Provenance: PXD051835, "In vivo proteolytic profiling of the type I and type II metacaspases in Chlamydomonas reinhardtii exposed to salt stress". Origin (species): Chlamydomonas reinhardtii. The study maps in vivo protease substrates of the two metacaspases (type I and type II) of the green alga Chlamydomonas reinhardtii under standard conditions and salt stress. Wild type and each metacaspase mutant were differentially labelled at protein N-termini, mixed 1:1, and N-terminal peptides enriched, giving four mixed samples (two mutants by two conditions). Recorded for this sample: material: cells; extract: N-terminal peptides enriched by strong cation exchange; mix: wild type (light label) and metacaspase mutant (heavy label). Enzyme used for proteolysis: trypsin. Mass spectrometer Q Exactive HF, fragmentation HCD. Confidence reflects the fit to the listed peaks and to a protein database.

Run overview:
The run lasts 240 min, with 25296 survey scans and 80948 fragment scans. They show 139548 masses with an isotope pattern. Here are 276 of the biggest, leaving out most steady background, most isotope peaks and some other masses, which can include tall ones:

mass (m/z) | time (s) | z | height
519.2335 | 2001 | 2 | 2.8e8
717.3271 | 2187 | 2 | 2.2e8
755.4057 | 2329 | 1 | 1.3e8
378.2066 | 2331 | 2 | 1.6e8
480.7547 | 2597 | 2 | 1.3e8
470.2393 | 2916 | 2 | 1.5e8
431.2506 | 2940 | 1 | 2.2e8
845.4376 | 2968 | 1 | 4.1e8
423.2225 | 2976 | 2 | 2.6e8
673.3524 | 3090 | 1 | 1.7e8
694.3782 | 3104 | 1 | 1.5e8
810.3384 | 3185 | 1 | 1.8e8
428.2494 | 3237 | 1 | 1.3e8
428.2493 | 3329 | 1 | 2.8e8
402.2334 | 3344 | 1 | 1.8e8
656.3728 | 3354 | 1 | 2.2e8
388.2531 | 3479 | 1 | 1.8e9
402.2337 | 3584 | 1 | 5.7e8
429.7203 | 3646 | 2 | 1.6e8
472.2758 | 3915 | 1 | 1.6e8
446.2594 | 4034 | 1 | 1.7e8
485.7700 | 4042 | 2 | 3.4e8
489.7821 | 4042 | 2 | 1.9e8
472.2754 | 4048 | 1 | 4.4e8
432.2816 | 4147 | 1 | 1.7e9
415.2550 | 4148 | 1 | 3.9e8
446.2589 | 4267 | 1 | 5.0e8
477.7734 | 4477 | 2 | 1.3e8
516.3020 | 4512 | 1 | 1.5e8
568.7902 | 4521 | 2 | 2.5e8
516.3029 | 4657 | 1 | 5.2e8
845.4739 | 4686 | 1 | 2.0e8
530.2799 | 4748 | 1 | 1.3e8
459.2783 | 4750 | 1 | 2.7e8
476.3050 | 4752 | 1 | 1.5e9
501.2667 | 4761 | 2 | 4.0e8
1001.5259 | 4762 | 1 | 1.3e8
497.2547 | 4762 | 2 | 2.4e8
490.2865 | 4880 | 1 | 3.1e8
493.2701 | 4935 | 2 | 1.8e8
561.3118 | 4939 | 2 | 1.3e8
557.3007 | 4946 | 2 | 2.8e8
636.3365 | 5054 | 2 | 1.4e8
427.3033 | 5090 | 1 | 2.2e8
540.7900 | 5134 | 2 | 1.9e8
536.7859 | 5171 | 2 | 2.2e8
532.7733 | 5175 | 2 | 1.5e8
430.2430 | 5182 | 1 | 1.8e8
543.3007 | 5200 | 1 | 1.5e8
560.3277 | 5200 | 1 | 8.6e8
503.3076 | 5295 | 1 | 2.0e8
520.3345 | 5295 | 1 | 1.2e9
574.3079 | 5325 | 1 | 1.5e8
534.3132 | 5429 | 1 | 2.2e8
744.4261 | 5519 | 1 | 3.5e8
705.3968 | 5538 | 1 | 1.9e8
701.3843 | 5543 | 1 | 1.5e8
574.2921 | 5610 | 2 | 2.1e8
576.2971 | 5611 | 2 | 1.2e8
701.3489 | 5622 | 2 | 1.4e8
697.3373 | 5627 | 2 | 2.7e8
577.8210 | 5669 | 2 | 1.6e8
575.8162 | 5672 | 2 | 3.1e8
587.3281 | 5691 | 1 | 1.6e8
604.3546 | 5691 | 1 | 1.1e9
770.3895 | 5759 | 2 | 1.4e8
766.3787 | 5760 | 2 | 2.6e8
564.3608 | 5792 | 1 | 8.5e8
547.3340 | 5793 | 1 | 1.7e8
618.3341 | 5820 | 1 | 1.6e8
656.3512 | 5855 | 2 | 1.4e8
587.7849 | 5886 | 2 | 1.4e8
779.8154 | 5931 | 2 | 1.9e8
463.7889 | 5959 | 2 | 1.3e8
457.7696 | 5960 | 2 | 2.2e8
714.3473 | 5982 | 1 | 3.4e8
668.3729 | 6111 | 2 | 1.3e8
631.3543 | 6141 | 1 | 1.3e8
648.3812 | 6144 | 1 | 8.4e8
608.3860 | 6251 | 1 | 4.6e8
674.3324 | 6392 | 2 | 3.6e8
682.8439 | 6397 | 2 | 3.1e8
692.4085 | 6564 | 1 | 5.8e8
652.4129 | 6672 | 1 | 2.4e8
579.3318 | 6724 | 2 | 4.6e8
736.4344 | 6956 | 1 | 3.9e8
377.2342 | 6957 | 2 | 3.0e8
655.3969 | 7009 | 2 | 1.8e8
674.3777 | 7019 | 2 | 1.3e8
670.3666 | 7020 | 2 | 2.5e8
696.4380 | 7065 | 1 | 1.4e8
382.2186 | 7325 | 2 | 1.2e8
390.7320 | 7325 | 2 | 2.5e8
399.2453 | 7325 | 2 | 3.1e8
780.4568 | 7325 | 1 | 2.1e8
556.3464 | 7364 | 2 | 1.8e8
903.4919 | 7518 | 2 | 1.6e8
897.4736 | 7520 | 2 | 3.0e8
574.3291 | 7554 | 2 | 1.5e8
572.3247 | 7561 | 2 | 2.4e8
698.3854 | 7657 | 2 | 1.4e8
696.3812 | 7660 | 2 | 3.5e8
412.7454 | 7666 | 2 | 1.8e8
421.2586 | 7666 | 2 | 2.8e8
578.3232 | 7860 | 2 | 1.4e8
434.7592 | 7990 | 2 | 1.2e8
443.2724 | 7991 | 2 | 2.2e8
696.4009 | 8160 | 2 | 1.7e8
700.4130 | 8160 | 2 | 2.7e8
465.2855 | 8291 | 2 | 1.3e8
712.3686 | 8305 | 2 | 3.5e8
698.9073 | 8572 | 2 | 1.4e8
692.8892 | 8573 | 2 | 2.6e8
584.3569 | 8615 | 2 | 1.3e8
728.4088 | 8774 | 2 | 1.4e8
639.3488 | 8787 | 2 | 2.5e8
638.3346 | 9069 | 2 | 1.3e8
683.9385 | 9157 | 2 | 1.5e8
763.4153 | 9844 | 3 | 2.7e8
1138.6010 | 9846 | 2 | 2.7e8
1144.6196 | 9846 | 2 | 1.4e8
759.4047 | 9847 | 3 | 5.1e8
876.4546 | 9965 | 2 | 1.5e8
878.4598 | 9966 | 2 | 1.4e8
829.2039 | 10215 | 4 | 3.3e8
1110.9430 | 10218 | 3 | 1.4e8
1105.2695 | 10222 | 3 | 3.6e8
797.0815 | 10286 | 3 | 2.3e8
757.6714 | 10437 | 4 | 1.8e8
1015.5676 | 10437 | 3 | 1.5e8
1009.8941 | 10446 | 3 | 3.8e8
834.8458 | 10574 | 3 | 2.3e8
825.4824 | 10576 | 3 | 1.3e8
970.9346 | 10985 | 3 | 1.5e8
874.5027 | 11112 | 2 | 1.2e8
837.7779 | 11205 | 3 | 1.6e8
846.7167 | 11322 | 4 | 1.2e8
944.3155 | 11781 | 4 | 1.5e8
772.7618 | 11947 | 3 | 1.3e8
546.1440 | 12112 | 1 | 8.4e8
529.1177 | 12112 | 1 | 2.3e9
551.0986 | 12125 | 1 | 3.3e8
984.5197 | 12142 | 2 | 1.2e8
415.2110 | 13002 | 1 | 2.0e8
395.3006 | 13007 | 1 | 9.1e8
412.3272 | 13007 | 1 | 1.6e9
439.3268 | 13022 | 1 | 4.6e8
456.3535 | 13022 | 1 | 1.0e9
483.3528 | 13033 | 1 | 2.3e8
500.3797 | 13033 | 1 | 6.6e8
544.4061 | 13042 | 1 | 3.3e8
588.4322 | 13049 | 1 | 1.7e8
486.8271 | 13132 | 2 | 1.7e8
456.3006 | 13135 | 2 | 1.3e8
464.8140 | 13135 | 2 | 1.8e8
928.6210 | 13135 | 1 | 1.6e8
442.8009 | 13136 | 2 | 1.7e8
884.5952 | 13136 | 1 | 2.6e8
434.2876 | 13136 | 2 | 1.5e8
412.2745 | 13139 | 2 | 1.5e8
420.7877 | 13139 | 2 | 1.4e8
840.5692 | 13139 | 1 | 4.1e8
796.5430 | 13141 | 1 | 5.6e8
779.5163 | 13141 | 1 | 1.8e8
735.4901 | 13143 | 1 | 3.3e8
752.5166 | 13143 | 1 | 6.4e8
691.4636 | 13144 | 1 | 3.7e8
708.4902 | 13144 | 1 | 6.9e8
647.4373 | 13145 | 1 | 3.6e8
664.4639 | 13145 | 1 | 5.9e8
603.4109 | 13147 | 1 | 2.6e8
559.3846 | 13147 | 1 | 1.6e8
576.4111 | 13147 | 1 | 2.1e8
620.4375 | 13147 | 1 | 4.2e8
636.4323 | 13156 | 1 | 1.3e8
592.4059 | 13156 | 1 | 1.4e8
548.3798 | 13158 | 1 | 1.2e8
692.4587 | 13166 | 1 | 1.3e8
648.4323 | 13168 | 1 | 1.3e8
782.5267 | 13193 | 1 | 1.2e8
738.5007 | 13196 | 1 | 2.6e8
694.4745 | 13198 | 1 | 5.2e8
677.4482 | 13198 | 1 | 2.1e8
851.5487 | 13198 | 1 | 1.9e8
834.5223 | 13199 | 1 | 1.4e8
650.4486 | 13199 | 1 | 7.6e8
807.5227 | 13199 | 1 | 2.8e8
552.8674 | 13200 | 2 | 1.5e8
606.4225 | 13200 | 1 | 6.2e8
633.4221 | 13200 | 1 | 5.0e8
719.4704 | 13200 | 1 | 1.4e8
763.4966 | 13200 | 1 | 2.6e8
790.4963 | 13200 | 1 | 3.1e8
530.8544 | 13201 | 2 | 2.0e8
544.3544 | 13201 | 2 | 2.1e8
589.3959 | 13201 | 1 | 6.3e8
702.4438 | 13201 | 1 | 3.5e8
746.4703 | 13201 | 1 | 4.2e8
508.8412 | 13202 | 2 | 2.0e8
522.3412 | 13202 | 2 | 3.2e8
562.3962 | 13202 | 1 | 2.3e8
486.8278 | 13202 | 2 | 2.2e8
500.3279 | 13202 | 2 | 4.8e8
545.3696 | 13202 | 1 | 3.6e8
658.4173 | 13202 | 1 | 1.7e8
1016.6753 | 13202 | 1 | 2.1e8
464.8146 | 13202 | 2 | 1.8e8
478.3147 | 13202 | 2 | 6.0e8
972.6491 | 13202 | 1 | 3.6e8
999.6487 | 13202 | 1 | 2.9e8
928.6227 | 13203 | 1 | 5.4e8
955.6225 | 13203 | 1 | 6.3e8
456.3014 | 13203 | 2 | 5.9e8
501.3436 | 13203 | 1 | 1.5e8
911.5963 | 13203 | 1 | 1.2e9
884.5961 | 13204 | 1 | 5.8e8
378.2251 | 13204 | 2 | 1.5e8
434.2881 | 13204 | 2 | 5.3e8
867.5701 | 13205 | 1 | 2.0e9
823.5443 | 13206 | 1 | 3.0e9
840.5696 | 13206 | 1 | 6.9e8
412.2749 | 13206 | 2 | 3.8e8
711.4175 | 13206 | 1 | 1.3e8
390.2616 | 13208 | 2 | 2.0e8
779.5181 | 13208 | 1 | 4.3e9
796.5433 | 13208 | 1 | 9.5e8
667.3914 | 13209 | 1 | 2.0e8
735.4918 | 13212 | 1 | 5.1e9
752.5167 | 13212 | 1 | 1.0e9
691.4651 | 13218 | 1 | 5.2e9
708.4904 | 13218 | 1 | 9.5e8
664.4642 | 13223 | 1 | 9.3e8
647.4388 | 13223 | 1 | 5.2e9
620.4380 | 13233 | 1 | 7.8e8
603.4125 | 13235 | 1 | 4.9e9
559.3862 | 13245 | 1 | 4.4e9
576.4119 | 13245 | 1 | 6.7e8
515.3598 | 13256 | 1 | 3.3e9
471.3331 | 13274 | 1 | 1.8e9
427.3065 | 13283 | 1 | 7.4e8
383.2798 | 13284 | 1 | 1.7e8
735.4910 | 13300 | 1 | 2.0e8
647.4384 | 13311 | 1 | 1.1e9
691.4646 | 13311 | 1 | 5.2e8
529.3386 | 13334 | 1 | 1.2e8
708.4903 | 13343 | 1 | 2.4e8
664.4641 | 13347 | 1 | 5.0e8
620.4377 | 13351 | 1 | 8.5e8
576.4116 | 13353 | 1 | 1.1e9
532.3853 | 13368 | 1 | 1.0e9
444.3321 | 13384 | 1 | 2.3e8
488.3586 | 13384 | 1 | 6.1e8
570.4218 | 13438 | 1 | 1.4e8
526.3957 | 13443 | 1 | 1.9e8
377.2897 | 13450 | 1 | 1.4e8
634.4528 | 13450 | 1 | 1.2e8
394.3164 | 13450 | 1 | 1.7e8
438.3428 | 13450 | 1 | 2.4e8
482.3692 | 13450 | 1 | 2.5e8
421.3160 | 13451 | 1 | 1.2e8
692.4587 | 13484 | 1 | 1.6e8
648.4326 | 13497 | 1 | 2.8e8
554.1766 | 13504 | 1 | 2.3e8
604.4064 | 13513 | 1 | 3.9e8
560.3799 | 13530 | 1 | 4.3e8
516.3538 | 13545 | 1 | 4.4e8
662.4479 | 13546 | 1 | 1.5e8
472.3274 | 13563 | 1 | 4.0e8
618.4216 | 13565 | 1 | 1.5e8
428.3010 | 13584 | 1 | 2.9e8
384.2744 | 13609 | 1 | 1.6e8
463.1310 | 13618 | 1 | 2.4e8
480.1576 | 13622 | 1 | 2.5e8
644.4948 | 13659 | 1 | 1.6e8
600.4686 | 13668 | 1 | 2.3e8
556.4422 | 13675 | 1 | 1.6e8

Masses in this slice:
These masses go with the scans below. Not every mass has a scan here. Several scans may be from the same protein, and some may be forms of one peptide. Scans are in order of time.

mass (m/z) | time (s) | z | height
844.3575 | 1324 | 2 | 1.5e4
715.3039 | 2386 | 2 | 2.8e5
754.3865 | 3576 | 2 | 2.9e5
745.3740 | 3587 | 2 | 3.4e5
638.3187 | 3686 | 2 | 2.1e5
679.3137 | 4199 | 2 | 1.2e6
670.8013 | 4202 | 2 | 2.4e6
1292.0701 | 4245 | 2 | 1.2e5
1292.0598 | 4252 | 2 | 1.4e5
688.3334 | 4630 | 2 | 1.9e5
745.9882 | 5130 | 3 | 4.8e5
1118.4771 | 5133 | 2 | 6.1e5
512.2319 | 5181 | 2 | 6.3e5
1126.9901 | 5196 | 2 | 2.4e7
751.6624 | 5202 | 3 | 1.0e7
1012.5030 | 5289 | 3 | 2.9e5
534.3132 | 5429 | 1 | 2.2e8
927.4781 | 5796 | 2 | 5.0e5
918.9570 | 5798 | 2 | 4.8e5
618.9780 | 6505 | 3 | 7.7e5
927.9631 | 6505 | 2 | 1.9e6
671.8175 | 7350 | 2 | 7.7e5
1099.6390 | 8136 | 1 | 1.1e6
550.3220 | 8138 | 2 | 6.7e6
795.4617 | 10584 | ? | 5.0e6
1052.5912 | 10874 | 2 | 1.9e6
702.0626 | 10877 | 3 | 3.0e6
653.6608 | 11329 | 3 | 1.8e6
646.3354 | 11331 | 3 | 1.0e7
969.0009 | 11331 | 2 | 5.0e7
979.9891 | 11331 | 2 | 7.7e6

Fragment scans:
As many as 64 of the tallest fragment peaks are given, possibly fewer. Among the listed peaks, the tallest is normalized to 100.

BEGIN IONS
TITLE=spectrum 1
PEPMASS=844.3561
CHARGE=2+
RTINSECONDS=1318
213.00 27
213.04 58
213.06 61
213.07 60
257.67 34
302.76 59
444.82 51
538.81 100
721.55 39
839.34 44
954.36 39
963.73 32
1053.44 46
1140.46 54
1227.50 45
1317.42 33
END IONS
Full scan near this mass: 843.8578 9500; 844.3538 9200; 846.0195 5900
Matches:
#1 EASATSSVDGGDSSSSSR at M+1 - very likely
Source protein: CBM20 domain-containing protein (CHLRE_17g719900v5, A0A2K3CQ83)
Fragment matches:
ion	m/z
y12+	1140.46
y11+	1053.44
y13+	1227.50
y9+	839.34
y10+	954.36

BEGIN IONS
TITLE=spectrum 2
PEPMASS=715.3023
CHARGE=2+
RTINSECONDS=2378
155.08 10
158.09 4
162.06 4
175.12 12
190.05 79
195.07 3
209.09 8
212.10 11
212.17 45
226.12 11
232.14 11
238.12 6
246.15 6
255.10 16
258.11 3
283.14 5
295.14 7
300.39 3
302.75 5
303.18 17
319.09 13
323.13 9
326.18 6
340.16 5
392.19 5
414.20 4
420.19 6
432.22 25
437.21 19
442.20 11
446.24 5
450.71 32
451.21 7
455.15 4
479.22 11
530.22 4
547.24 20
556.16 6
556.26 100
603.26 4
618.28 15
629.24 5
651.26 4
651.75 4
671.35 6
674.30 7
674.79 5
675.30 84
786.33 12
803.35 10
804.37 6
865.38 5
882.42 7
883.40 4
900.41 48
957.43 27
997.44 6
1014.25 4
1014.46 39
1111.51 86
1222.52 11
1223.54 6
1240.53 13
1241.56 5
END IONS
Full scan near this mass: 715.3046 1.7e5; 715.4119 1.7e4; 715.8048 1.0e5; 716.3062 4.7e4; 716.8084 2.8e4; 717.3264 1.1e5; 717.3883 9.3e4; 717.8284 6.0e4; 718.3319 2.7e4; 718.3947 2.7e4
Matches:
#1 [Acetyl]-M[Oxidation]EPGGPQGADEAGR - near certain
Source protein: Uncharacterized protein (CHLRE_06g295600v5, A0A2K3DQK0)
Fragment matches:
ion	m/z
y12++	556.26
y12+	1111.51
y7+	675.30
b1+	190.05
y9+	900.41
y11+	1014.46
y9++	450.71
y10+	957.43
y4+	432.22
y5+	547.24
internal PGGPQ	437.21
y3+	303.18
b2-CH4SO+	255.10
y6+	618.28
b2+	319.09
y1+	175.12
y8-NH3+	786.33
internal PQ	226.12
internal PGG	212.10
y2+	232.14
y9-NH3++	442.20
y10++	479.22
internal PG	155.08
y8+	803.35
y11-NH3+	997.44
internal GGPQ	340.16
internal GPQ	283.14
y1-NH3+	158.09
a1+	162.06
y5-NH3+	530.22
internal EAG	258.11

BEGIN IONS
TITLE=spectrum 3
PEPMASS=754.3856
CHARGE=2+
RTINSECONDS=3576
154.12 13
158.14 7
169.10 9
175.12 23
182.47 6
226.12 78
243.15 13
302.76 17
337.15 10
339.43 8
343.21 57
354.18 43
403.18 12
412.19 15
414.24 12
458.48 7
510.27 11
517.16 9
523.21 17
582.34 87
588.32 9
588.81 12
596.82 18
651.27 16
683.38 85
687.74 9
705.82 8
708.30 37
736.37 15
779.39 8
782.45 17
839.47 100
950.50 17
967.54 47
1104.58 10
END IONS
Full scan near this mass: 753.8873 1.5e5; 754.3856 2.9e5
Matches:
#1 QGEPQQGVTPAAPAR at M+1 - near certain
Source protein: F-box domain-containing protein (CHLRE_10g463250v5, A0A2K3DC18)
Fragment matches:
ion	m/z
y9+	839.47
y6+	582.34
y7+	683.38
internal PQ	226.12
y3+	343.21
y10+	967.54
internal PQQ	354.18
b7-NH3+	708.30
y1+	175.12
y12++	596.82
b5-NH3+	523.21
y8+	782.45
y10-NH3+	950.50
b6-NH3+	651.27
b4+	412.19
y4+	414.24
internal PQQGV	510.27
internal PA	169.10
y12-NH3++	588.32

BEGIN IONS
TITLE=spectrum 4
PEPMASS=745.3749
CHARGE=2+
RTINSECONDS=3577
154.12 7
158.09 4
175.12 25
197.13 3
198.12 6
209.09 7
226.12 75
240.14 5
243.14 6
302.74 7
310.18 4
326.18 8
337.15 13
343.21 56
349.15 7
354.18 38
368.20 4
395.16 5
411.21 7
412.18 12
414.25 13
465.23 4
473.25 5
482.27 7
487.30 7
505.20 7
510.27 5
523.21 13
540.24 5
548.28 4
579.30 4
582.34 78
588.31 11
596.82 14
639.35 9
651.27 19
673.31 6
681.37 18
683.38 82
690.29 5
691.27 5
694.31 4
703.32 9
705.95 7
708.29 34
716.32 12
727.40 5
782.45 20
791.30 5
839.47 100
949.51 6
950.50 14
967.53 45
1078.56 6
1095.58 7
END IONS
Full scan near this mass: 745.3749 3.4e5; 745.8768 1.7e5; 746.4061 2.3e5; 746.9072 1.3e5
Matches:
#1 [Gln->pyro-Glu]-QGEPQQGVTPAAPAR - near certain
Source protein: F-box domain-containing protein (CHLRE_10g463250v5, A0A2K3DC18)
Fragment matches:
ion	m/z
y9+	839.47
y7+	683.38
y6+	582.34
internal PQ	226.12
y3+	343.21
y10+	967.53
internal PQQ	354.18
b7+	708.29
y1+	175.12
y8+	782.45
b6+	651.27
y12++	596.82
y10-NH3+	950.50
b5+	523.21
y4+	414.25
internal GEPQ	412.18
y12-NH3++	588.31
y3-NH3+	326.18
b5-H2O+	505.20
y11+	1095.58
y11-NH3+	1078.56
y10-H2O+	949.51
internal PQ-CO	198.12
b4+	395.16
internal PAA	240.14
b7-H2O+	690.29
b7-NH3+	691.27
internal PQQGV	510.27
y1-NH3+	158.09

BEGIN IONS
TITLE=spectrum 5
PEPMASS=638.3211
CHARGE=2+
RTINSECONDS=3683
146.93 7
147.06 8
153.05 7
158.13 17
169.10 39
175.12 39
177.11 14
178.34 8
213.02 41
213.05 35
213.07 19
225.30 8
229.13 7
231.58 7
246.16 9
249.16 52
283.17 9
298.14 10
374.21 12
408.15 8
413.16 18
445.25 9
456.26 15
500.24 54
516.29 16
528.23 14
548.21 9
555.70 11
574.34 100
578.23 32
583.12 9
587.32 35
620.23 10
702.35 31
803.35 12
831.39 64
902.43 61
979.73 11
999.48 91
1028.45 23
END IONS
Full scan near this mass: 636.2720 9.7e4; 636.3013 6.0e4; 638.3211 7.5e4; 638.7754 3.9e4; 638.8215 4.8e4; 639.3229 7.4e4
Matches: none found

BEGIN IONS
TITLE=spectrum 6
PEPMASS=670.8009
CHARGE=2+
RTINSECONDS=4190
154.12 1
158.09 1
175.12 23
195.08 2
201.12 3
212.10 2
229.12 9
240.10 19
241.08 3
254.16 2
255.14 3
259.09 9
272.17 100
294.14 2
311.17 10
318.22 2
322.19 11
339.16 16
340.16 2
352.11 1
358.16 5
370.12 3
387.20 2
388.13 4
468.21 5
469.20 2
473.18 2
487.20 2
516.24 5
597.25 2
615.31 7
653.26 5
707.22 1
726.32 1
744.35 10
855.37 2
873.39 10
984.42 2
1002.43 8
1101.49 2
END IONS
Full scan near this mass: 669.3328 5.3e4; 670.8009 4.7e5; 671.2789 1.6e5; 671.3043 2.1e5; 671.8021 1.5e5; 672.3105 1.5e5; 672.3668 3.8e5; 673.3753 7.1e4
Matches:
#1 [Gln->pyro-Glu]-QQVEEEVEDPR - near certain
Source protein: Plastid lipid-associated protein/fibrillin conserved domain-containing protein (CHLRE_07g325736v5, A0A2K3DJF7)
Fragment matches:
ion	m/z
y2+	272.17
y1+	175.12
b2+	240.10
b3+	339.16
y7+	873.39
y6+	744.35
a3+	311.17
internal EE	259.09
internal VE	229.12
y8+	1002.43
y5+	615.31
internal VEE	358.16
y4+	516.24
b4+	468.21
internal EEE	388.13
internal EEE-H2O	370.12
y2-NH3+	255.14
internal VE-CO	201.12
a2+	212.10
y8-H2O+	984.42
b5+	597.25
y3+	387.20
internal VEEE	487.20
y2-H2O+	254.16
y9+	1101.49
y1-NH3+	158.09

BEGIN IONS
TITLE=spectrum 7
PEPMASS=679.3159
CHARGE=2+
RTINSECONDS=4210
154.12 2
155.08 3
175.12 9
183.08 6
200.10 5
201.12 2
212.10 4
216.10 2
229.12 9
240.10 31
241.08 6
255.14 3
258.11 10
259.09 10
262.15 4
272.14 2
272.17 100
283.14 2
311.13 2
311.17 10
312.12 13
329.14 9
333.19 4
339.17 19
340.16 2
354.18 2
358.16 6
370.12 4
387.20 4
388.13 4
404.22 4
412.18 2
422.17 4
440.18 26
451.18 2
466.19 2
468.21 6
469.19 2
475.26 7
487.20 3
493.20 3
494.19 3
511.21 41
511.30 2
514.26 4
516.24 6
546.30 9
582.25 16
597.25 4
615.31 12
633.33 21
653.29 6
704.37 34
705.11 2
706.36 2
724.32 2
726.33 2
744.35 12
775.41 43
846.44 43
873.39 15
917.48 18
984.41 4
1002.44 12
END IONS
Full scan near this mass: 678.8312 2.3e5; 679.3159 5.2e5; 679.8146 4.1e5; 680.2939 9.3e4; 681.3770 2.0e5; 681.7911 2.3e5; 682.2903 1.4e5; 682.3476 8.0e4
Compared with scan 6, this peptide measures about 17.03 Da heavier. Shared peaks include that scan's y1+, y2+, y3+, y4+, y5+, y6+, y7+ and y8+.
Matches:
#1 QQVEEEVEDPR - near certain
Source protein: Plastid lipid-associated protein/fibrillin conserved domain-containing protein (CHLRE_07g325736v5, A0A2K3DJF7)
Fragment matches:
ion	m/z
y2+	272.17
b2-NH3+	240.10
b3-NH3+	339.17
y7+	873.39
y6+	744.35
y8+	1002.44
y5+	615.31
y1+	175.12
internal VEE	358.16
y4+	516.24
b4-NH3+	468.21
y3+	387.20
b5-NH3+	597.25
internal EEE-H2O	370.12
y8-H2O+	984.41
internal EEE	388.13
y8-NH3++	493.20
internal VEEE	487.20
y2-NH3+	255.14
y6-H2O+	726.33

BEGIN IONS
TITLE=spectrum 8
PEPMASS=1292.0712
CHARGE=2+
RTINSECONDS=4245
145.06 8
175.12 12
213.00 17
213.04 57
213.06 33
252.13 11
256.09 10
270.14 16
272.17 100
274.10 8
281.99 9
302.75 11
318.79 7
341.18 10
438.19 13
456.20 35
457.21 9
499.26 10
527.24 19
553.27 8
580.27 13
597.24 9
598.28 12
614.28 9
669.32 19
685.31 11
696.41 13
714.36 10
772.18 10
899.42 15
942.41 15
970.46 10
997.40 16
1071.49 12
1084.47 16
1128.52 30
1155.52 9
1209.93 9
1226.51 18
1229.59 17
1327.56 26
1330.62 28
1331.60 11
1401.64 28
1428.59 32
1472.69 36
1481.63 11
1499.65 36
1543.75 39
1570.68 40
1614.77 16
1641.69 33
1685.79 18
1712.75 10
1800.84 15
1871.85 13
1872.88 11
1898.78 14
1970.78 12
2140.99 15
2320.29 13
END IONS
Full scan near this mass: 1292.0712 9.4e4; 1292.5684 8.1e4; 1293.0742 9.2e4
Matches:
#1 GSEAPATADAAAAATTGTAGGASGASAS[Phospho]PR - very likely
#2 GSEAPATADAAAAATTGTAGGASGAS[Phospho]ASPR - long shot
Localization is not certain.
Source protein: FAM192A/Fyv6 N-terminal domain-containing protein (CHLRE_11g477250v5, A0A2K3D8G3)
Fragment matches, assuming the first:
ion	m/z
y2+	272.17
y18+	1570.68
y19-H3PO4+	1543.75
y17+	1499.65
y18-H3PO4+	1472.69
internal PATAD	456.20
y19+	1641.69
y16+	1428.59
y14-H3PO4+	1128.52
y16-H3PO4+	1330.62
y15+	1327.56
internal PATADA	527.24
y14+	1226.51
y15-H3PO4+	1229.59
internal PAT	270.14
y20-H3PO4+	1614.77
y11+	997.40
b13+	1084.47
y11-H3PO4+	899.42
y22-H3PO4+	1800.84
y26-H3PO4+	2140.99
b11+	942.41
y23-H3PO4+	1871.85
y25++	1071.49
y1+	175.12
internal PAT-H2O	252.13
b8+	685.31
y17-H2O+	1481.63
y20+	1712.75
y8-H3PO4+	714.36
b3-H2O+	256.09
y5-H3PO4+	499.26
y12-H3PO4+	970.46
b14+	1155.52
b7+	614.28
y5+	597.24
b2+	145.06
b3+	274.10

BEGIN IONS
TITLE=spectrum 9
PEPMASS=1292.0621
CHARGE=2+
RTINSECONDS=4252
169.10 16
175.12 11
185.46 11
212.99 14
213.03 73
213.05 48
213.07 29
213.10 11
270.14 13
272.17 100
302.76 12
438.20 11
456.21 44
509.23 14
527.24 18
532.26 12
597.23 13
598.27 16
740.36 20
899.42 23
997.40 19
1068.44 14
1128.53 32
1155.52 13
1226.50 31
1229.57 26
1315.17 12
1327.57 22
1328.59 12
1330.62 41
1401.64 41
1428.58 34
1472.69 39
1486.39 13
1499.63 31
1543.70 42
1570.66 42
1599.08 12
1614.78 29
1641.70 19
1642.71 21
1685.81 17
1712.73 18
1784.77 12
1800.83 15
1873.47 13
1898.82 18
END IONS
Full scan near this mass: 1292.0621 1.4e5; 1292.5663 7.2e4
Same precursor as scan 8 and at about the same time. The peaks in common include that scan's y11+, y14+, y15+, y16+, y17+, y18+, y19+ and y20+.
Matches:
#1 GSEAPATADAAAAATTGTAGGASGASAS[Phospho]PR - likely
#2 GSEAPATADAAAAATTGTAGGASGAS[Phospho]ASPR - long shot
Localization is not certain.
Source protein: FAM192A/Fyv6 N-terminal domain-containing protein (CHLRE_11g477250v5, A0A2K3D8G3)
Fragment matches, assuming the first:
ion	m/z
y2+	272.17
internal PATAD	456.21
y18+	1570.66
y17-H3PO4+	1401.64
y16-H3PO4+	1330.62
y18-H3PO4+	1472.69
y16+	1428.58
y14-H3PO4+	1128.53
y14+	1226.50
y17+	1499.63
y20-H3PO4+	1614.78
y15-H3PO4+	1229.57
y11-H3PO4+	899.42
y15+	1327.57
y19+ isotope	1642.71
y11+	997.40
y19+	1641.70
y20+	1712.73
internal PATADA	527.24
y22+	1898.82
y21-H3PO4+	1685.81
internal AP	169.10
y22-H3PO4+	1800.83
y12+	1068.44
internal PAT	270.14
b14+	1155.52
y5+	597.23
y1+	175.12

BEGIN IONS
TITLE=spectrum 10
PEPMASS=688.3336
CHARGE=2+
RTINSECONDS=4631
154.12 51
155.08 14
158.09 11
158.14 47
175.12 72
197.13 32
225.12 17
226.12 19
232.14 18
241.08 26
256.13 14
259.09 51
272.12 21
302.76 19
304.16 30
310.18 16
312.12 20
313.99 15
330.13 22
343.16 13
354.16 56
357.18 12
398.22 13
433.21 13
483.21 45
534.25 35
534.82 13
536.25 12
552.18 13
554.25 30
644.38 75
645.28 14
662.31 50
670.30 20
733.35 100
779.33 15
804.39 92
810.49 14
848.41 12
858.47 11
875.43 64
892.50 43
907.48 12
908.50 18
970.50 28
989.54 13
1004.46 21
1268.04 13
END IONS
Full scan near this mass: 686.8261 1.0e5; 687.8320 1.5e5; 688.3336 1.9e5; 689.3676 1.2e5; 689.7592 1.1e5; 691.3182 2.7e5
Matches:
#1 QLEEAAAQTEER at M+1 - very likely
#2 Q[Deamidated]LEEAAAQTEER - long shot
The 1 Da shift has two readings: isotope or deamidation.
Source protein: aminodeoxychorismate synthase (CHLRE_03g181400v5, A0A2K3DXS3)
Fragment matches, assuming the first:
ion	m/z
y6+	733.35
y7+	804.39
y1+	175.12
y8+	875.43
b3-NH3+	354.16
internal EE	259.09
y5+	662.31
b4-NH3+	483.21
y4+	534.25
y2+	304.16
b5-NH3+	554.25
internal EE-H2O	241.08
internal EEA	330.13
internal EAA	272.12
y9+	1004.46
internal EEA-H2O	312.12
b2-NH3+	225.12
y5-NH3+	645.28
y3+	433.21
y1-NH3+	158.09

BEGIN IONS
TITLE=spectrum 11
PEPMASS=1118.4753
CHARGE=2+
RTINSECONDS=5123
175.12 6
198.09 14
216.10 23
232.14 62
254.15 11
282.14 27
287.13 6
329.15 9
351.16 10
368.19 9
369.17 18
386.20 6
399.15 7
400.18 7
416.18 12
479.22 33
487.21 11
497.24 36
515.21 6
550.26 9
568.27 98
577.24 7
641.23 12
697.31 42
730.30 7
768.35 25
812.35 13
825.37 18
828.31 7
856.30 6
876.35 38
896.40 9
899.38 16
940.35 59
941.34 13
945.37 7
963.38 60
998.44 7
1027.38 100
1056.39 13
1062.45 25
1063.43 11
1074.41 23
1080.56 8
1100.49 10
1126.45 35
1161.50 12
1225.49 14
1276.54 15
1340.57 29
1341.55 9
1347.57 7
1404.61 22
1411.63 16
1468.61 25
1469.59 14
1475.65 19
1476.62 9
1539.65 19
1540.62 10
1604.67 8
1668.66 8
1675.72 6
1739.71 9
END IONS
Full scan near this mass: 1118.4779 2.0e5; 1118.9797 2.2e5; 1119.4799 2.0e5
Matches:
#1 [Gln->pyro-Glu]-QAVSQAEAGADVVSPSDM[Oxidation]M[Oxidation]DGR - near certain
Source protein: Delta-aminolevulinic acid dehydratase, chloroplastic (HEMB, Q42682)
Fragment matches:
ion	m/z
y9+	1027.38
b6+	568.27
y2+	232.14
y9-CH4SO+	963.38
y8+	940.35
b7+	697.31
y8-CH4SO+	876.35
b5+	497.24
y10+	1126.45
b5-H2O+	479.22
y12+	1340.57
b3+	282.14
y10-CH4SO+	1062.45
b8+	768.35
y14+	1468.61
internal SQ	216.10
y14-CH4SO+	1404.61
y15+	1539.65
b9+	825.37
b4+	369.17
y12-CH4SO+	1276.54
internal SQ-H2O	198.09
internal SQAE	416.18
y5+	641.23
a3+	254.15
b4-H2O+	351.16
internal QAE	329.15
b6-H2O+	550.26
b10+	896.40
y17+	1739.71
y16+	1668.66
y16-CH4SO+	1604.67
internal QAEA	400.18
y5-CH4SO+	577.24
internal AVSQ	386.20
y17-CH4SO+	1675.72
y1+	175.12
internal SQA	287.13

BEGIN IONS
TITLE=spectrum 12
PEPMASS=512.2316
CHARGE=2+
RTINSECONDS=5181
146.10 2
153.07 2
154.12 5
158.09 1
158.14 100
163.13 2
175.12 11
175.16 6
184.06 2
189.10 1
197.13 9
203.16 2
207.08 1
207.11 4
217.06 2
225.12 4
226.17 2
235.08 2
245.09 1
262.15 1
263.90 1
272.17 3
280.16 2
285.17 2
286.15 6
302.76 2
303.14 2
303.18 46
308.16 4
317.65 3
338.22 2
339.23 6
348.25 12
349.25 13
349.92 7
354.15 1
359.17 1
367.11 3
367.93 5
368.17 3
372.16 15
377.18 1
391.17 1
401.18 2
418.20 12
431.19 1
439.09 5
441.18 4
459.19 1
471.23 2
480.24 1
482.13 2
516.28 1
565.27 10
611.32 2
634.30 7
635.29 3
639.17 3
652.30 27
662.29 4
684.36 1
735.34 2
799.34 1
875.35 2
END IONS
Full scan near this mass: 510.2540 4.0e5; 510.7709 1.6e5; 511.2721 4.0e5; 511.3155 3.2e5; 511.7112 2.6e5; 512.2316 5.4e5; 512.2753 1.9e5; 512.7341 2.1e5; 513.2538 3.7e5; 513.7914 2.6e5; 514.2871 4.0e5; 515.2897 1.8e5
Matches:
#1 [Gln->pyro-Glu]-QLM[Oxidation]SFDQR - near certain
Source protein: Uncharacterized protein (CHLRE_12g554350v5, A0A2K3D5W8)
Fragment matches:
ion	m/z
y2+	303.18
y5+	652.30
b3+	372.16
y3+	418.20
y1+	175.12
y4+	565.27
a2+	197.13
y5-H2O+	634.30
y2-NH3+	286.15
b2+	225.12
b3-CH4SO+	308.16
b4-H2O+	441.18
b2-H2O+	207.11
y5-H2O++	317.65
y3-NH3+	401.18
y6-CH4SO+	735.34
internal M[Oxidation]S	235.08
y2-H2O+	285.17
internal M[Oxidation]S-H2O	217.06
y1-NH3+	158.09
b4+	459.19
internal M[Oxidation]S-CO	207.08
a4+	431.19
y6+	799.34
y6-H2O++	391.17
b3-H2O+	354.15

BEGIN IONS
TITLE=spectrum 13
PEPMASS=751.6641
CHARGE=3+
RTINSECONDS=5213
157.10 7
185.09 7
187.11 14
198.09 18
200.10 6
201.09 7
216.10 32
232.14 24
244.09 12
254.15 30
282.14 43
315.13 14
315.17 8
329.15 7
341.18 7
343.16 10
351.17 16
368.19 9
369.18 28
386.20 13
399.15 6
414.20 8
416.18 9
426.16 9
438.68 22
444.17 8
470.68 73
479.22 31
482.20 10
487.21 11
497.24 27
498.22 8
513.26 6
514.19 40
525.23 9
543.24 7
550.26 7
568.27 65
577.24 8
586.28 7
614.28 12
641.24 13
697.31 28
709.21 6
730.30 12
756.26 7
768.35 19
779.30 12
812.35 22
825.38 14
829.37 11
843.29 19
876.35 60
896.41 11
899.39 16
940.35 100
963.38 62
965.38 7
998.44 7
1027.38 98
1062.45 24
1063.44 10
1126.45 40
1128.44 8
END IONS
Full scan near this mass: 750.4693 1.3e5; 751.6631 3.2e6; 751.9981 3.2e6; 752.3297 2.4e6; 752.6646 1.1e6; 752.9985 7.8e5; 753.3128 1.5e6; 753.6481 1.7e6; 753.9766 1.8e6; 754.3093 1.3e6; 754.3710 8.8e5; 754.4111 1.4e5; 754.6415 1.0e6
Against scan 11, the neutral mass is about 17.03 Da heavier. Shared peaks include scan 11's y2+, y5+, y8+, y9+ and y10+. Moved by the same mass: scan 11's b4+ to 386.20.
Matches:
#1 QAVSQAEAGADVVSPSDM[Oxidation]M[Oxidation]DGR - very likely
Source protein: Delta-aminolevulinic acid dehydratase, chloroplastic (HEMB, Q42682)
Fragment matches:
ion	m/z
y8+	940.35
y9+	1027.38
y8++	470.68
b6-NH3+	568.27
y9-CH4SO+	963.38
y8-CH4SO+	876.35
b3-NH3+	282.14
y9++	514.19
y10+	1126.45
internal SQ	216.10
b7-NH3+	697.31
b4-NH3+	369.18
b5-NH3+	497.24
y2+	232.14
y10-CH4SO+	1062.45
y8-CH4SO++	438.68
b8-NH3+	768.35
y7+	843.29
internal SQ-H2O	198.09
b9-NH3+	825.38
internal AGAD	315.13
internal VS	187.11
y5+	641.24
b4+	386.20
internal GAD	244.09
y7-CH4SO+	779.30
b10-NH3+	896.41
internal GADV	343.16
y9-CH4SO++	482.20
b4-H2O+	368.19
internal SQAE	416.18
y5-CH4SO+	577.24
internal VSQ	315.17
internal SP-CO	157.10
internal QAE	329.15
y6+	756.26
internal SP	185.09
internal AE	201.09
b2+	200.10
internal PSDM[Oxidation]M[Oxidation]D	709.21

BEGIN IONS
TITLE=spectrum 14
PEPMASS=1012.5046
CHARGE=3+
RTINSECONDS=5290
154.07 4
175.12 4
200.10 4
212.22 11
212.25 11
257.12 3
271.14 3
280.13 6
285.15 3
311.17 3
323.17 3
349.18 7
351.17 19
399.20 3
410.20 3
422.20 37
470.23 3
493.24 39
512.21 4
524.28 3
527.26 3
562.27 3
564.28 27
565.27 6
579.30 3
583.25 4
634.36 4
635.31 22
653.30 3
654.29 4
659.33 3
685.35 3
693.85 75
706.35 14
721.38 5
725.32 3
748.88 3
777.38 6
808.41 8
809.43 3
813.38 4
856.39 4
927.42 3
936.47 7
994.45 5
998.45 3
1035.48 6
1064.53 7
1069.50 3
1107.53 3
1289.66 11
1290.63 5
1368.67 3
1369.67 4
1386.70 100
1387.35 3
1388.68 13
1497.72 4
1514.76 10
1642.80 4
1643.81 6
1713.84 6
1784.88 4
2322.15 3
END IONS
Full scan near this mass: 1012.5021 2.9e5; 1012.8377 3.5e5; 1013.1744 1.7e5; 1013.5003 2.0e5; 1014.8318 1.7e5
Matches:
#1 QAPAAAAAAASNGAGAAAQQPPQQQSSSK[Butyryl]SSR - toss-up
Source protein: CBM20 domain-containing protein (CHLRE_17g719900v5, A0A2K3CQ83), if the peptide is right
Fragment matches:
ion	m/z
y12+	1386.70
y12++	693.85
b6-NH3+	493.24
b5-NH3+	422.20
b7-NH3+	564.28
b8-NH3+	635.31
b4-NH3+	351.17
b9-NH3+	706.35
y11+	1289.66
y13+	1514.76
y7+	808.41
y8+	936.47
y9+	1064.53
y3+	349.18
y15+	1713.84
b3-NH3+	280.13
b10-NH3+	777.38
b13-NH3+	1035.48
y14+ isotope	1643.81
y6+	721.38
y27-NH3++	1290.63
y14+	1642.80
y1+	175.12
y5+	634.36
y16+	1784.88
y14-NH3++	813.38
y12-NH3+	1369.67
b2+	200.10
y13-NH3+	1497.72
internal QQ	257.12
y13-H2O++	748.88
internal AAQ	271.14
internal AAQQ	399.20
internal APAA	311.17
y12-H2O+	1368.67
internal AAAA	285.15
internal QPP	323.17
y12-NH3++	685.35
y21-NH3++	1069.50

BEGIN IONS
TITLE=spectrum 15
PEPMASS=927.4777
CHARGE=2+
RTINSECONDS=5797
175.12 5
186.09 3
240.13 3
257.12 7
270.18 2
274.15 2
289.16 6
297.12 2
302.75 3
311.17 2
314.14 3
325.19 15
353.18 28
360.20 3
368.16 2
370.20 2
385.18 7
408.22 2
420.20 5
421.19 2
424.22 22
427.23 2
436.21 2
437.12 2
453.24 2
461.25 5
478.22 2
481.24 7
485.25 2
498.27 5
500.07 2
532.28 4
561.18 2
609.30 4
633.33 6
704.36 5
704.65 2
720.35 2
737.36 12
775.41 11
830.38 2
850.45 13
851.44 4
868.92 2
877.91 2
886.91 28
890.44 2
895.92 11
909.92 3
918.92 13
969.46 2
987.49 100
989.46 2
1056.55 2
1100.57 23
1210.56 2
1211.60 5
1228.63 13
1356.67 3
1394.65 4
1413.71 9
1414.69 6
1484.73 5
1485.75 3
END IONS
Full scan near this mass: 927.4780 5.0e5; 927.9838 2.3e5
Matches:
#1 QAAVAGQQLPDAATATAGGR - near certain
Source protein: Mre11 DNA-binding domain-containing protein (CHLRE_12g556911v5, A0A2K3D5Q6)
Fragment matches:
ion	m/z
y11+	987.49
b4-NH3+	353.18
y12+	1100.57
b5-NH3+	424.22
b9-NH3+	850.45
y13+	1228.63
b8-NH3+	737.36
y9+	775.41
y15+	1413.71
internal AGQQ	385.18
b6-NH3+	481.24
internal QQ	257.12
y3+	289.16
y7+	633.33
y1+	175.12
y5+	461.25
b6+	498.27
y8+	704.36
y13-NH3+	1211.60
y16+	1484.73
y6+	532.28
b7-NH3+	609.30
internal GQ	186.09
y4+	360.20
y11-H2O+	969.46
internal GQQL	427.23
b4+	370.20

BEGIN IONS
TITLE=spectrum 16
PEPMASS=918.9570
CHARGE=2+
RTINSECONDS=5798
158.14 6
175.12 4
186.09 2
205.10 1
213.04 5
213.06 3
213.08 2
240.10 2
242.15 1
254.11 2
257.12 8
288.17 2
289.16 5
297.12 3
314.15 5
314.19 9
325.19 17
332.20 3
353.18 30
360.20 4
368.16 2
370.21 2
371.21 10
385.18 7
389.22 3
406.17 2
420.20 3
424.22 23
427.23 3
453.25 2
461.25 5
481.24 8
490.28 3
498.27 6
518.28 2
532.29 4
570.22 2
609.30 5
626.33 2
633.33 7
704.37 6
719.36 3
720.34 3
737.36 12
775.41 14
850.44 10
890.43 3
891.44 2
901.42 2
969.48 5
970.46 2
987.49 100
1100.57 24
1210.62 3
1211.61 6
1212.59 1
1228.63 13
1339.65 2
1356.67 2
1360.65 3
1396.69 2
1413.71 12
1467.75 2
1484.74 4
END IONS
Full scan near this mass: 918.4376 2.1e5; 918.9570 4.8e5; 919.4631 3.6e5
Compared with scan 15, this peptide measures about 17.04 Da lighter. The peaks in common include scan 15's y7+, y8+, y9+, y11+, y12+, y13+, y15+ and y16+.
Matches:
#1 [Gln->pyro-Glu]-QAAVAGQQLPDAATATAGGR - near certain
Source protein: Mre11 DNA-binding domain-containing protein (CHLRE_12g556911v5, A0A2K3D5Q6)
Fragment matches:
ion	m/z
y11+	987.49
b4+	353.18
y12+	1100.57
b5+	424.22
a4+	325.19
y9+	775.41
y13+	1228.63
y15+	1413.71
b8+	737.36
b9+	850.44
b6+	481.24
internal QQ	257.12
y7+	633.33
internal AGQQ	385.18
y8+	704.37
y13-NH3+	1211.61
y5+	461.25
internal GQQ	314.15
y3+	289.16
b7+	609.30
y11-H2O+	969.48
y1+	175.12
y4+	360.20
y16+	1484.74
y6+	532.29
internal GQQL	427.23
y10+	890.43
y13-H2O+	1210.62
a6+	453.25
y15-NH3+	1396.69
y14-NH3+	1339.65
internal QQL	370.21
internal GQ	186.09
y11-NH3+	970.46
b3+	254.11
internal QL	242.15

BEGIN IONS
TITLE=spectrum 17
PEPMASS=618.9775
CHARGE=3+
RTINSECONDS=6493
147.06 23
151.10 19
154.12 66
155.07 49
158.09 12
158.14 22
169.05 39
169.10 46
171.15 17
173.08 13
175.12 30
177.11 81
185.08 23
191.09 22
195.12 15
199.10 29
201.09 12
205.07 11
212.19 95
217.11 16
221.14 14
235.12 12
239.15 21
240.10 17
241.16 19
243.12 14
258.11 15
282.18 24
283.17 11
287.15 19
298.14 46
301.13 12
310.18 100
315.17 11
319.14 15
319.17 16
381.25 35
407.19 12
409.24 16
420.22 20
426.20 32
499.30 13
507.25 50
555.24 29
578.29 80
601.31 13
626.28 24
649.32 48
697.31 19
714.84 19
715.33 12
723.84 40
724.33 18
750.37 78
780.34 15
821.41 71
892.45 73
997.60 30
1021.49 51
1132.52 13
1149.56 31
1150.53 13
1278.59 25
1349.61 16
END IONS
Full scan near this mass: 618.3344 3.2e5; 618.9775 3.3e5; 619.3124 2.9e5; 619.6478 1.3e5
Matches:
#1 [Gln->pyro-Glu]-QVVVPAEQEAATAASTSGR - near certain
Source protein: Serine aminopeptidase S33 domain-containing protein (CHLRE_17g718600v5, A0A2K3CQ50)
Fragment matches:
ion	m/z
b3+	310.18
y6+	578.29
y8+	750.37
y10+	892.45
y9+	821.41
y11+	1021.49
y5+	507.25
y7+	649.32
internal PAE	298.14
internal PA	169.10
y15++	723.84
a4+	381.25
internal PAEQ	426.20
y12+	1149.56
y1+	175.12
internal PAEQE	555.24
y13+	1278.59
internal PAEQEA	626.28
a3+	282.18
y4+	420.22
y15-H2O++	714.84
internal EQ-H2O	240.10
b4+	409.24
y14+	1349.61
y3+	319.17
internal EQ	258.11
y12-NH3+	1132.52
internal AE	201.09
y15-NH3++	715.33
y1-NH3+	158.09
internal AATA	315.17

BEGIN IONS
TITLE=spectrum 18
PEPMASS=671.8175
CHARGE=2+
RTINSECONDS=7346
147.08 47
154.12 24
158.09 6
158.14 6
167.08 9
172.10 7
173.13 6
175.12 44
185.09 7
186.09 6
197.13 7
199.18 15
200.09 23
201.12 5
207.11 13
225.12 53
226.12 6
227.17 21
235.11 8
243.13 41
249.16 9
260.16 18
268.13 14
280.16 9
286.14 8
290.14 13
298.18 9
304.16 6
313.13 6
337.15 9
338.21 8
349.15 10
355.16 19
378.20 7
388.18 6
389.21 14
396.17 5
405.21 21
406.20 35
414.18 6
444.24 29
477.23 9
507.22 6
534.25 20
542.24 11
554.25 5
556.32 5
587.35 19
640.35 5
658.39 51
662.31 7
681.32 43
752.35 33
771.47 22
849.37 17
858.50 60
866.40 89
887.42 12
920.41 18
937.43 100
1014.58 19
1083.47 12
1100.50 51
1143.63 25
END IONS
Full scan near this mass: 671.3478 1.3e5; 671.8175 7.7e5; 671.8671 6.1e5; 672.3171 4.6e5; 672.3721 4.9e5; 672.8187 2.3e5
Matches:
#1 [Acetyl]-SIYANAFETER - near certain
Source protein: PhoD-like phosphatase metallophosphatase domain-containing protein (CHLRE_07g321350v5, A0A2K3DJ27)
Fragment matches:
ion	m/z
y8+	937.43
y7+	866.40
b2-H2O+	225.12
y9+	1100.50
y1+	175.12
y5+	681.32
b2+	243.13
b3+	406.20
y6+	752.35
y3+	405.21
y4+	534.25
b8-H2O+	920.41
y7-NH3+	849.37
internal YA-CO	207.11
y9-NH3+	1083.47
y9-NH3++	542.24
internal YAN	349.15
b4+	477.23
internal YA	235.11
a3+	378.20
b6+	662.31
b3-H2O+	388.18
y1-NH3+	158.09
y2+	304.16
internal AN	186.09

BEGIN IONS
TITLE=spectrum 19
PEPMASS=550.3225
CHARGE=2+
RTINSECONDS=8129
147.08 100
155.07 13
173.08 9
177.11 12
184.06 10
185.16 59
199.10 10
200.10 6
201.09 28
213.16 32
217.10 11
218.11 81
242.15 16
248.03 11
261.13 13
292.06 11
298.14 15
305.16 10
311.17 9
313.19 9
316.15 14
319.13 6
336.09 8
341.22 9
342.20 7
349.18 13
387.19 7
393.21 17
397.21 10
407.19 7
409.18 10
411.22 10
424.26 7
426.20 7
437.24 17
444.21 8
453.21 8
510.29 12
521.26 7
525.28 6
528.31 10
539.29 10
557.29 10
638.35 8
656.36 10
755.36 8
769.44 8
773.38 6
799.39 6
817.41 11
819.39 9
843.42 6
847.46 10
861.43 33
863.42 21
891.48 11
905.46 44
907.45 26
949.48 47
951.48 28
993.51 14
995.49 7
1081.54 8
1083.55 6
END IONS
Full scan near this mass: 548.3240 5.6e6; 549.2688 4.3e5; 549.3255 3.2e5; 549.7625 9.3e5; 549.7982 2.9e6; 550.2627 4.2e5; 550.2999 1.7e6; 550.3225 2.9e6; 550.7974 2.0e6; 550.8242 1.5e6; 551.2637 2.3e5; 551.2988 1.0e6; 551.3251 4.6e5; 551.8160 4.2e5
Matches:
#1 VIIDSIAGIAQ - near certain
Source protein: Ammonium transporter (CHLRE_06g293051v5, A0A2K3DQF8)
Fragment matches:
ion	m/z
y1+	147.08
y2+	218.11
a2+	185.16
b2+	213.16
y2-NH3+	201.09
internal IAG	242.15
internal IDS-H2O	298.14
internal IDS	316.15
b5-H2O+	510.29
b5+	528.31
y3-H2O+	313.19
b8+	769.44
internal DSIA	387.19
internal IID	342.20
y2-H2O+	200.10

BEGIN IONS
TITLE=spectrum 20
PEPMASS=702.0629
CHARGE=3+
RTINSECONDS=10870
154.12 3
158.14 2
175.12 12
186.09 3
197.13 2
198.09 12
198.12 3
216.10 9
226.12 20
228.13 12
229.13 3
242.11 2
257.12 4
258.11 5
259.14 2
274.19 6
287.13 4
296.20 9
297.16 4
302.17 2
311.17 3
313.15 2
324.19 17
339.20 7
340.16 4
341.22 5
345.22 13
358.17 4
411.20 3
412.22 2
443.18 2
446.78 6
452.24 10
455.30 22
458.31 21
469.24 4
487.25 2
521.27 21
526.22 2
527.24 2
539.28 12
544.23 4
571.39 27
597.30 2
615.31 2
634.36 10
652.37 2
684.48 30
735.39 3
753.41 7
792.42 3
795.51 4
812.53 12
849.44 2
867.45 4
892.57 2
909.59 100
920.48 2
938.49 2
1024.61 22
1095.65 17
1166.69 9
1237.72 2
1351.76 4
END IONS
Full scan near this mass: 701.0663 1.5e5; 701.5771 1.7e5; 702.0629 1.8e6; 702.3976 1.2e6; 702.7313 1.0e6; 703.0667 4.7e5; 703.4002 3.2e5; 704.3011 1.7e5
Matches:
#1 [Gln->pyro-Glu]-QLVQSLTGGAAADPQLLLAVR - near certain
Source protein: CBM20 domain-containing protein (CHLRE_17g719900v5, A0A2K3CQ83)
Fragment matches:
ion	m/z
y8+	909.59
y6+	684.48
y5+	571.39
y9+	1024.61
y8++	455.30
b5-H2O+	521.27
y4+	458.31
internal PQ	226.12
b3+	324.19
y10+	1095.65
y3+	345.22
internal VQ	228.13
y7+	812.53
internal QS-H2O	198.09
b5+	539.28
y1+	175.12
b6-H2O+	634.36
b4+	452.24
y11+	1166.69
internal QS	216.10
a3+	296.20
b7+	753.41
internal PQL	339.20
y2+	274.19
y8-NH3++	446.78
internal AAD	258.11
internal LVQ	341.22
y7-NH3+	795.51
internal TGGA	287.13
b9+	867.45
internal GGAA	257.12
y14+	1351.76
internal GGA	186.09
b8-H2O+	792.42
internal PQ-CO	198.12
a2+	197.13
b9-H2O+	849.44
b6+	652.37
b10-H2O+	920.48
b10+	938.49
internal SLT	302.17
y12+	1237.72

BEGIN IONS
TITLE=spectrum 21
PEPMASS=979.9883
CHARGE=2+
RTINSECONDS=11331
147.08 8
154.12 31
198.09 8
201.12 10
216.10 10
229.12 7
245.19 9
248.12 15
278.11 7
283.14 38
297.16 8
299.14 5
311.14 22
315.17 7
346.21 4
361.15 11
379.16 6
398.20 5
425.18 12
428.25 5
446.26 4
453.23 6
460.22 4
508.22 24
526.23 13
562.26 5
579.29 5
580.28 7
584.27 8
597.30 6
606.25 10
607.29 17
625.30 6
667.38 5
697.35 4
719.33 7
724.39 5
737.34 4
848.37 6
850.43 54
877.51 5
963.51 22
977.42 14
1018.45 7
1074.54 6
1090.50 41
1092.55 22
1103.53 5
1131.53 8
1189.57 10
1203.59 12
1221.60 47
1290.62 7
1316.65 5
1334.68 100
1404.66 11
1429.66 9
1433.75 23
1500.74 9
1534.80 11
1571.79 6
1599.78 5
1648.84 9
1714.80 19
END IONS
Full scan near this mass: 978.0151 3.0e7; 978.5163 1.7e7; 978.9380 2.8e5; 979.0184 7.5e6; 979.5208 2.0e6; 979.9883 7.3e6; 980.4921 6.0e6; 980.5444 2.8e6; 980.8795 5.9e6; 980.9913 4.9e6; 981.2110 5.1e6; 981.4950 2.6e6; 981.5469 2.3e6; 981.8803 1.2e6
Matches:
#1 FYNTVIEELPSNVADLI plus a sodium ion in place of a proton (+21.982 Da), site not determined - very likely
Source protein: RNA helicase (CHLRE_06g298650v5, A0A2K3DQS2)
Fragment matches:
ion	m/z
y12+	1334.68
y11+	1221.60
a2+	283.14
b4-H2O+	508.22
y13+	1433.75
b2+	311.14
b15+	1714.80
b5-H2O+	607.29
b4+	526.23
b3+	425.18
y11-H2O+	1203.59
y14+	1534.80
internal YNT-H2O	361.15
internal TV	201.12
internal NT	216.10
y15+	1648.84
y2+	245.19
b12+	1429.66
internal PSNVAD	584.27
b9+	1131.53
internal NT-H2O	198.09
internal NTV-H2O	297.16
internal NTV	315.17
internal YN	278.11
internal DL	229.12
b8+	1018.45
b5+	625.30
a5+	597.30
internal YNT	379.16
internal PSNV	398.20
a9+	1103.53
internal PSN	299.14
internal NTVI	428.25
b14+	1599.78

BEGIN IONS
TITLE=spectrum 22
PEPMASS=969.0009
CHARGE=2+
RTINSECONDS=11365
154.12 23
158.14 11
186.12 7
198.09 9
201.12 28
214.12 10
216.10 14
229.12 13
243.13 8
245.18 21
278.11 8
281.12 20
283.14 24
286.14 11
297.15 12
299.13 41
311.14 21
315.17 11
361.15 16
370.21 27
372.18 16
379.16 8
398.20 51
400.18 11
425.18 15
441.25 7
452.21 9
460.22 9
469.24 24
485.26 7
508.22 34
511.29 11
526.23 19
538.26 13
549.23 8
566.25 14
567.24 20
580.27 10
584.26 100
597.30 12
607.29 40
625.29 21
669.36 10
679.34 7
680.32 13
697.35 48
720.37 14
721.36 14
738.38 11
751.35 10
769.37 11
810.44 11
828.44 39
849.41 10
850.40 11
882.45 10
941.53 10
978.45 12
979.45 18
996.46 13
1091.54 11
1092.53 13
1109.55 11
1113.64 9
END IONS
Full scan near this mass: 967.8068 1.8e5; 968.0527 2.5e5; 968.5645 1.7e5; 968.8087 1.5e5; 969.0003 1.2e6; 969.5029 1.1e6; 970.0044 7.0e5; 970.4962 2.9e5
Against scan 21, this peptide measures about 21.97 Da lighter. Recurring here: scan 21's b2+, b3+, b4+, b5+ and y2+. Shifted by that mass: scan 21's b8+ to 996.46, b9+ to 1109.55.
Matches:
#1 FYNTVIEELPSNVADLI - near certain
Source protein: RNA helicase (CHLRE_06g298650v5, A0A2K3DQS2)
Fragment matches:
ion	m/z
internal PSNVAD	584.26
internal PSNV	398.20
internal PSN	299.13
b5-H2O+	607.29
y8+	828.44
b4-H2O+	508.22
a2+	283.14
internal PSNVA	469.24
b5+	625.29
y2+	245.18
b2+	311.14
internal PSN-H2O	281.12
b4+	526.23
b8-NH3+	979.45
internal IEE	372.18
internal YNT-H2O	361.15
b3+	425.18
b6-NH3+	721.36
b6-H2O+	720.37
b8+	996.46
b9-NH3+	1092.53
b8-H2O+	978.45
a5+	597.30
internal NTV-H2O	297.15
b9-H2O+	1091.54
internal VAD	286.14
internal NTV	315.17
b9+	1109.55
b6+	738.38
y8-H2O+	810.44
internal NVAD	400.18
y9+	941.53
b7-H2O+	849.41
internal YNT	379.16

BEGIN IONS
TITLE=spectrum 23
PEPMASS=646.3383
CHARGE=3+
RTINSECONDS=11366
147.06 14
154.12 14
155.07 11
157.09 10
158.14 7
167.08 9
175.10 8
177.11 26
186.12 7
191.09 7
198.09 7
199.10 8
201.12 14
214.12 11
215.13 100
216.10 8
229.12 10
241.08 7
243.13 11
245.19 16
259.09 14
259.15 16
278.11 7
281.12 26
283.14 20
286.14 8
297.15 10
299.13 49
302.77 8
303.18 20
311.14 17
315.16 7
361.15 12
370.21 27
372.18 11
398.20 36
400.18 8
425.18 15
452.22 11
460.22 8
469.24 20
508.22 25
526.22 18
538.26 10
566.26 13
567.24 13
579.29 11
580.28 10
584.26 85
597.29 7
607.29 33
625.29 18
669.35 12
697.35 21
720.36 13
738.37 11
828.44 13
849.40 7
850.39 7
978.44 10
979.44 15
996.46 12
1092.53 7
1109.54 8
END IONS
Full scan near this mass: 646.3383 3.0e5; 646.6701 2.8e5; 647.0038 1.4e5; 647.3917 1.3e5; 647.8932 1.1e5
The same neutral mass as scan 22, in a different charge state and at about the same time. The peaks in common include scan 22's b3+, b4+, b5+, b6+, b8+, b9+, y2+ and y8+.
Matches:
#1 FYNTVIEELPSNVADLI - near certain
Source protein: RNA helicase (CHLRE_06g298650v5, A0A2K3DQS2)
Fragment matches:
ion	m/z
internal PSNVAD	584.26
internal PSN	299.13
internal PSNV	398.20
b5-H2O+	607.29
internal PSN-H2O	281.12
b4-H2O+	508.22
a2+	283.14
internal PSNVA	469.24
b4+	526.22
b5+	625.29
b2+	311.14
y2+	245.19
b3+	425.18
b8-NH3+	979.44
b6-H2O+	720.36
y8+	828.44
b8+	996.46
b6+	738.37
internal NTV-H2O	297.15
b8-H2O+	978.44
b9+	1109.54
internal VAD	286.14
internal NVAD	400.18
b9-NH3+	1092.53
b7-NH3+	850.39
b7-H2O+	849.40
internal NTV	315.16
a5+	597.29

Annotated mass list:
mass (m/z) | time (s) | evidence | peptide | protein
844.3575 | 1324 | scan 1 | EASATSSVDGGDSSSSSR at M+1 | CBM20 domain-containing protein (A0A2K3CQ83)
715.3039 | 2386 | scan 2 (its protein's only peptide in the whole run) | [Acetyl]-M[Oxidation]EPGGPQGADEAGR | Uncharacterized protein (A0A2K3DQK0) (rests on one peptide)
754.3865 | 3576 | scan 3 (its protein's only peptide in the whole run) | QGEPQQGVTPAAPAR at M+1 | F-box domain-containing protein (A0A2K3DC18) (rests on one peptide)
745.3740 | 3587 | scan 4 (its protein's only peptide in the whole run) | [Gln->pyro-Glu]-QGEPQQGVTPAAPAR | F-box domain-containing protein (A0A2K3DC18) (rests on one peptide)
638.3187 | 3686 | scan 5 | unlabelled | -
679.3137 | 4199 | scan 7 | QQVEEEVEDPR | Plastid lipid-associated protein/fibrillin conserved domain-containing protein (A0A2K3DJF7)
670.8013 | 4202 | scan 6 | [Gln->pyro-Glu]-QQVEEEVEDPR | Plastid lipid-associated protein/fibrillin conserved domain-containing protein (A0A2K3DJF7)
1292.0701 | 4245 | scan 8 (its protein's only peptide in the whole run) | GSEAPATADAAAAATTGTAGGASGASAS[Phospho]PR (site uncertain) | FAM192A/Fyv6 N-terminal domain-containing protein (A0A2K3D8G3) (rests on one peptide)
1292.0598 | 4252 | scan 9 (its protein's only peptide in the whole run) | GSEAPATADAAAAATTGTAGGASGASAS[Phospho]PR (site uncertain) | FAM192A/Fyv6 N-terminal domain-containing protein (A0A2K3D8G3) (rests on one peptide)
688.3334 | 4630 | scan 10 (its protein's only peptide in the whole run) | QLEEAAAQTEER at M+1 | aminodeoxychorismate synthase (A0A2K3DXS3) (rests on one peptide)
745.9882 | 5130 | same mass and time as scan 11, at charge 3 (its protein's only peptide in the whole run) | [Gln->pyro-Glu]-QAVSQAEAGADVVSPSDM[Oxidation]M[Oxidation]DGR | HEMB (rests on one peptide)
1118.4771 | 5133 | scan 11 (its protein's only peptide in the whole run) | [Gln->pyro-Glu]-QAVSQAEAGADVVSPSDM[Oxidation]M[Oxidation]DGR | HEMB (rests on one peptide)
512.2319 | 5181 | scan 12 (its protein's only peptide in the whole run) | [Gln->pyro-Glu]-QLM[Oxidation]SFDQR | Uncharacterized protein (A0A2K3D5W8) (rests on one peptide)
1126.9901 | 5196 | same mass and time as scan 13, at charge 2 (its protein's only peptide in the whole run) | QAVSQAEAGADVVSPSDM[Oxidation]M[Oxidation]DGR | HEMB (rests on one peptide)
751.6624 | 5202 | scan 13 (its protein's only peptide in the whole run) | QAVSQAEAGADVVSPSDM[Oxidation]M[Oxidation]DGR | HEMB (rests on one peptide)
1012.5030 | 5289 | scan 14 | QAPAAAAAAASNGAGAAAQQPPQQQSSSK[Butyryl]SSR (only a guess) | CBM20 domain-containing protein (A0A2K3CQ83), if the peptide is right
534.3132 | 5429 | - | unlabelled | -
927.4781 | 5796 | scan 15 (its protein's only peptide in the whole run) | QAAVAGQQLPDAATATAGGR | Mre11 DNA-binding domain-containing protein (A0A2K3D5Q6) (rests on one peptide)
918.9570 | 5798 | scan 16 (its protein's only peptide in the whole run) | [Gln->pyro-Glu]-QAAVAGQQLPDAATATAGGR | Mre11 DNA-binding domain-containing protein (A0A2K3D5Q6) (rests on one peptide)
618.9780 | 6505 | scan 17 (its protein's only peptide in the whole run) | [Gln->pyro-Glu]-QVVVPAEQEAATAASTSGR | Serine aminopeptidase S33 domain-containing protein (A0A2K3CQ50) (rests on one peptide)
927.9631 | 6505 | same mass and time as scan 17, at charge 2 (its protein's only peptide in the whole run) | [Gln->pyro-Glu]-QVVVPAEQEAATAASTSGR | Serine aminopeptidase S33 domain-containing protein (A0A2K3CQ50) (rests on one peptide)
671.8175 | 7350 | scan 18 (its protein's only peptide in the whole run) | [Acetyl]-SIYANAFETER | PhoD-like phosphatase metallophosphatase domain-containing protein (A0A2K3DJ27) (rests on one peptide)
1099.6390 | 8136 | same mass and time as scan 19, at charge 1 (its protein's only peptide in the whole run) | VIIDSIAGIAQ | Ammonium transporter (A0A2K3DQF8) (rests on one peptide)
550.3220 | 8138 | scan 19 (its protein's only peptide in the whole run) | VIIDSIAGIAQ | Ammonium transporter (A0A2K3DQF8) (rests on one peptide)
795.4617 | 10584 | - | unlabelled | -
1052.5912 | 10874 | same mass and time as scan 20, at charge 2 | [Gln->pyro-Glu]-QLVQSLTGGAAADPQLLLAVR | CBM20 domain-containing protein (A0A2K3CQ83)
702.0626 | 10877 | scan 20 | [Gln->pyro-Glu]-QLVQSLTGGAAADPQLLLAVR | CBM20 domain-containing protein (A0A2K3CQ83)
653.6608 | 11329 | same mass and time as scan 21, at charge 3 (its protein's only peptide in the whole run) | FYNTVIEELPSNVADLI with a sodium ion in place of a proton (+21.982 Da); the site is not settled | RNA helicase (A0A2K3DQS2) (rests on one peptide)
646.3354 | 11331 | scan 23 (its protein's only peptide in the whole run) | FYNTVIEELPSNVADLI | RNA helicase (A0A2K3DQS2) (rests on one peptide)
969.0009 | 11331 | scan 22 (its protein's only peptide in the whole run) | FYNTVIEELPSNVADLI | RNA helicase (A0A2K3DQS2) (rests on one peptide)
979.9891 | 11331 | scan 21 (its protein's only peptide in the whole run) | FYNTVIEELPSNVADLI + a sodium ion in place of a proton (+21.982 Da) (site open) | RNA helicase (A0A2K3DQS2) (rests on one peptide)

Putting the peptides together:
- Scans 1 and 20: 2 peptides of CBM20 domain-containing protein (CHLRE_17g719900v5, A0A2K3CQ83). These scans cover residues 190-207 and 979-999 of its 1244 residues. Scan 14 may belong here too.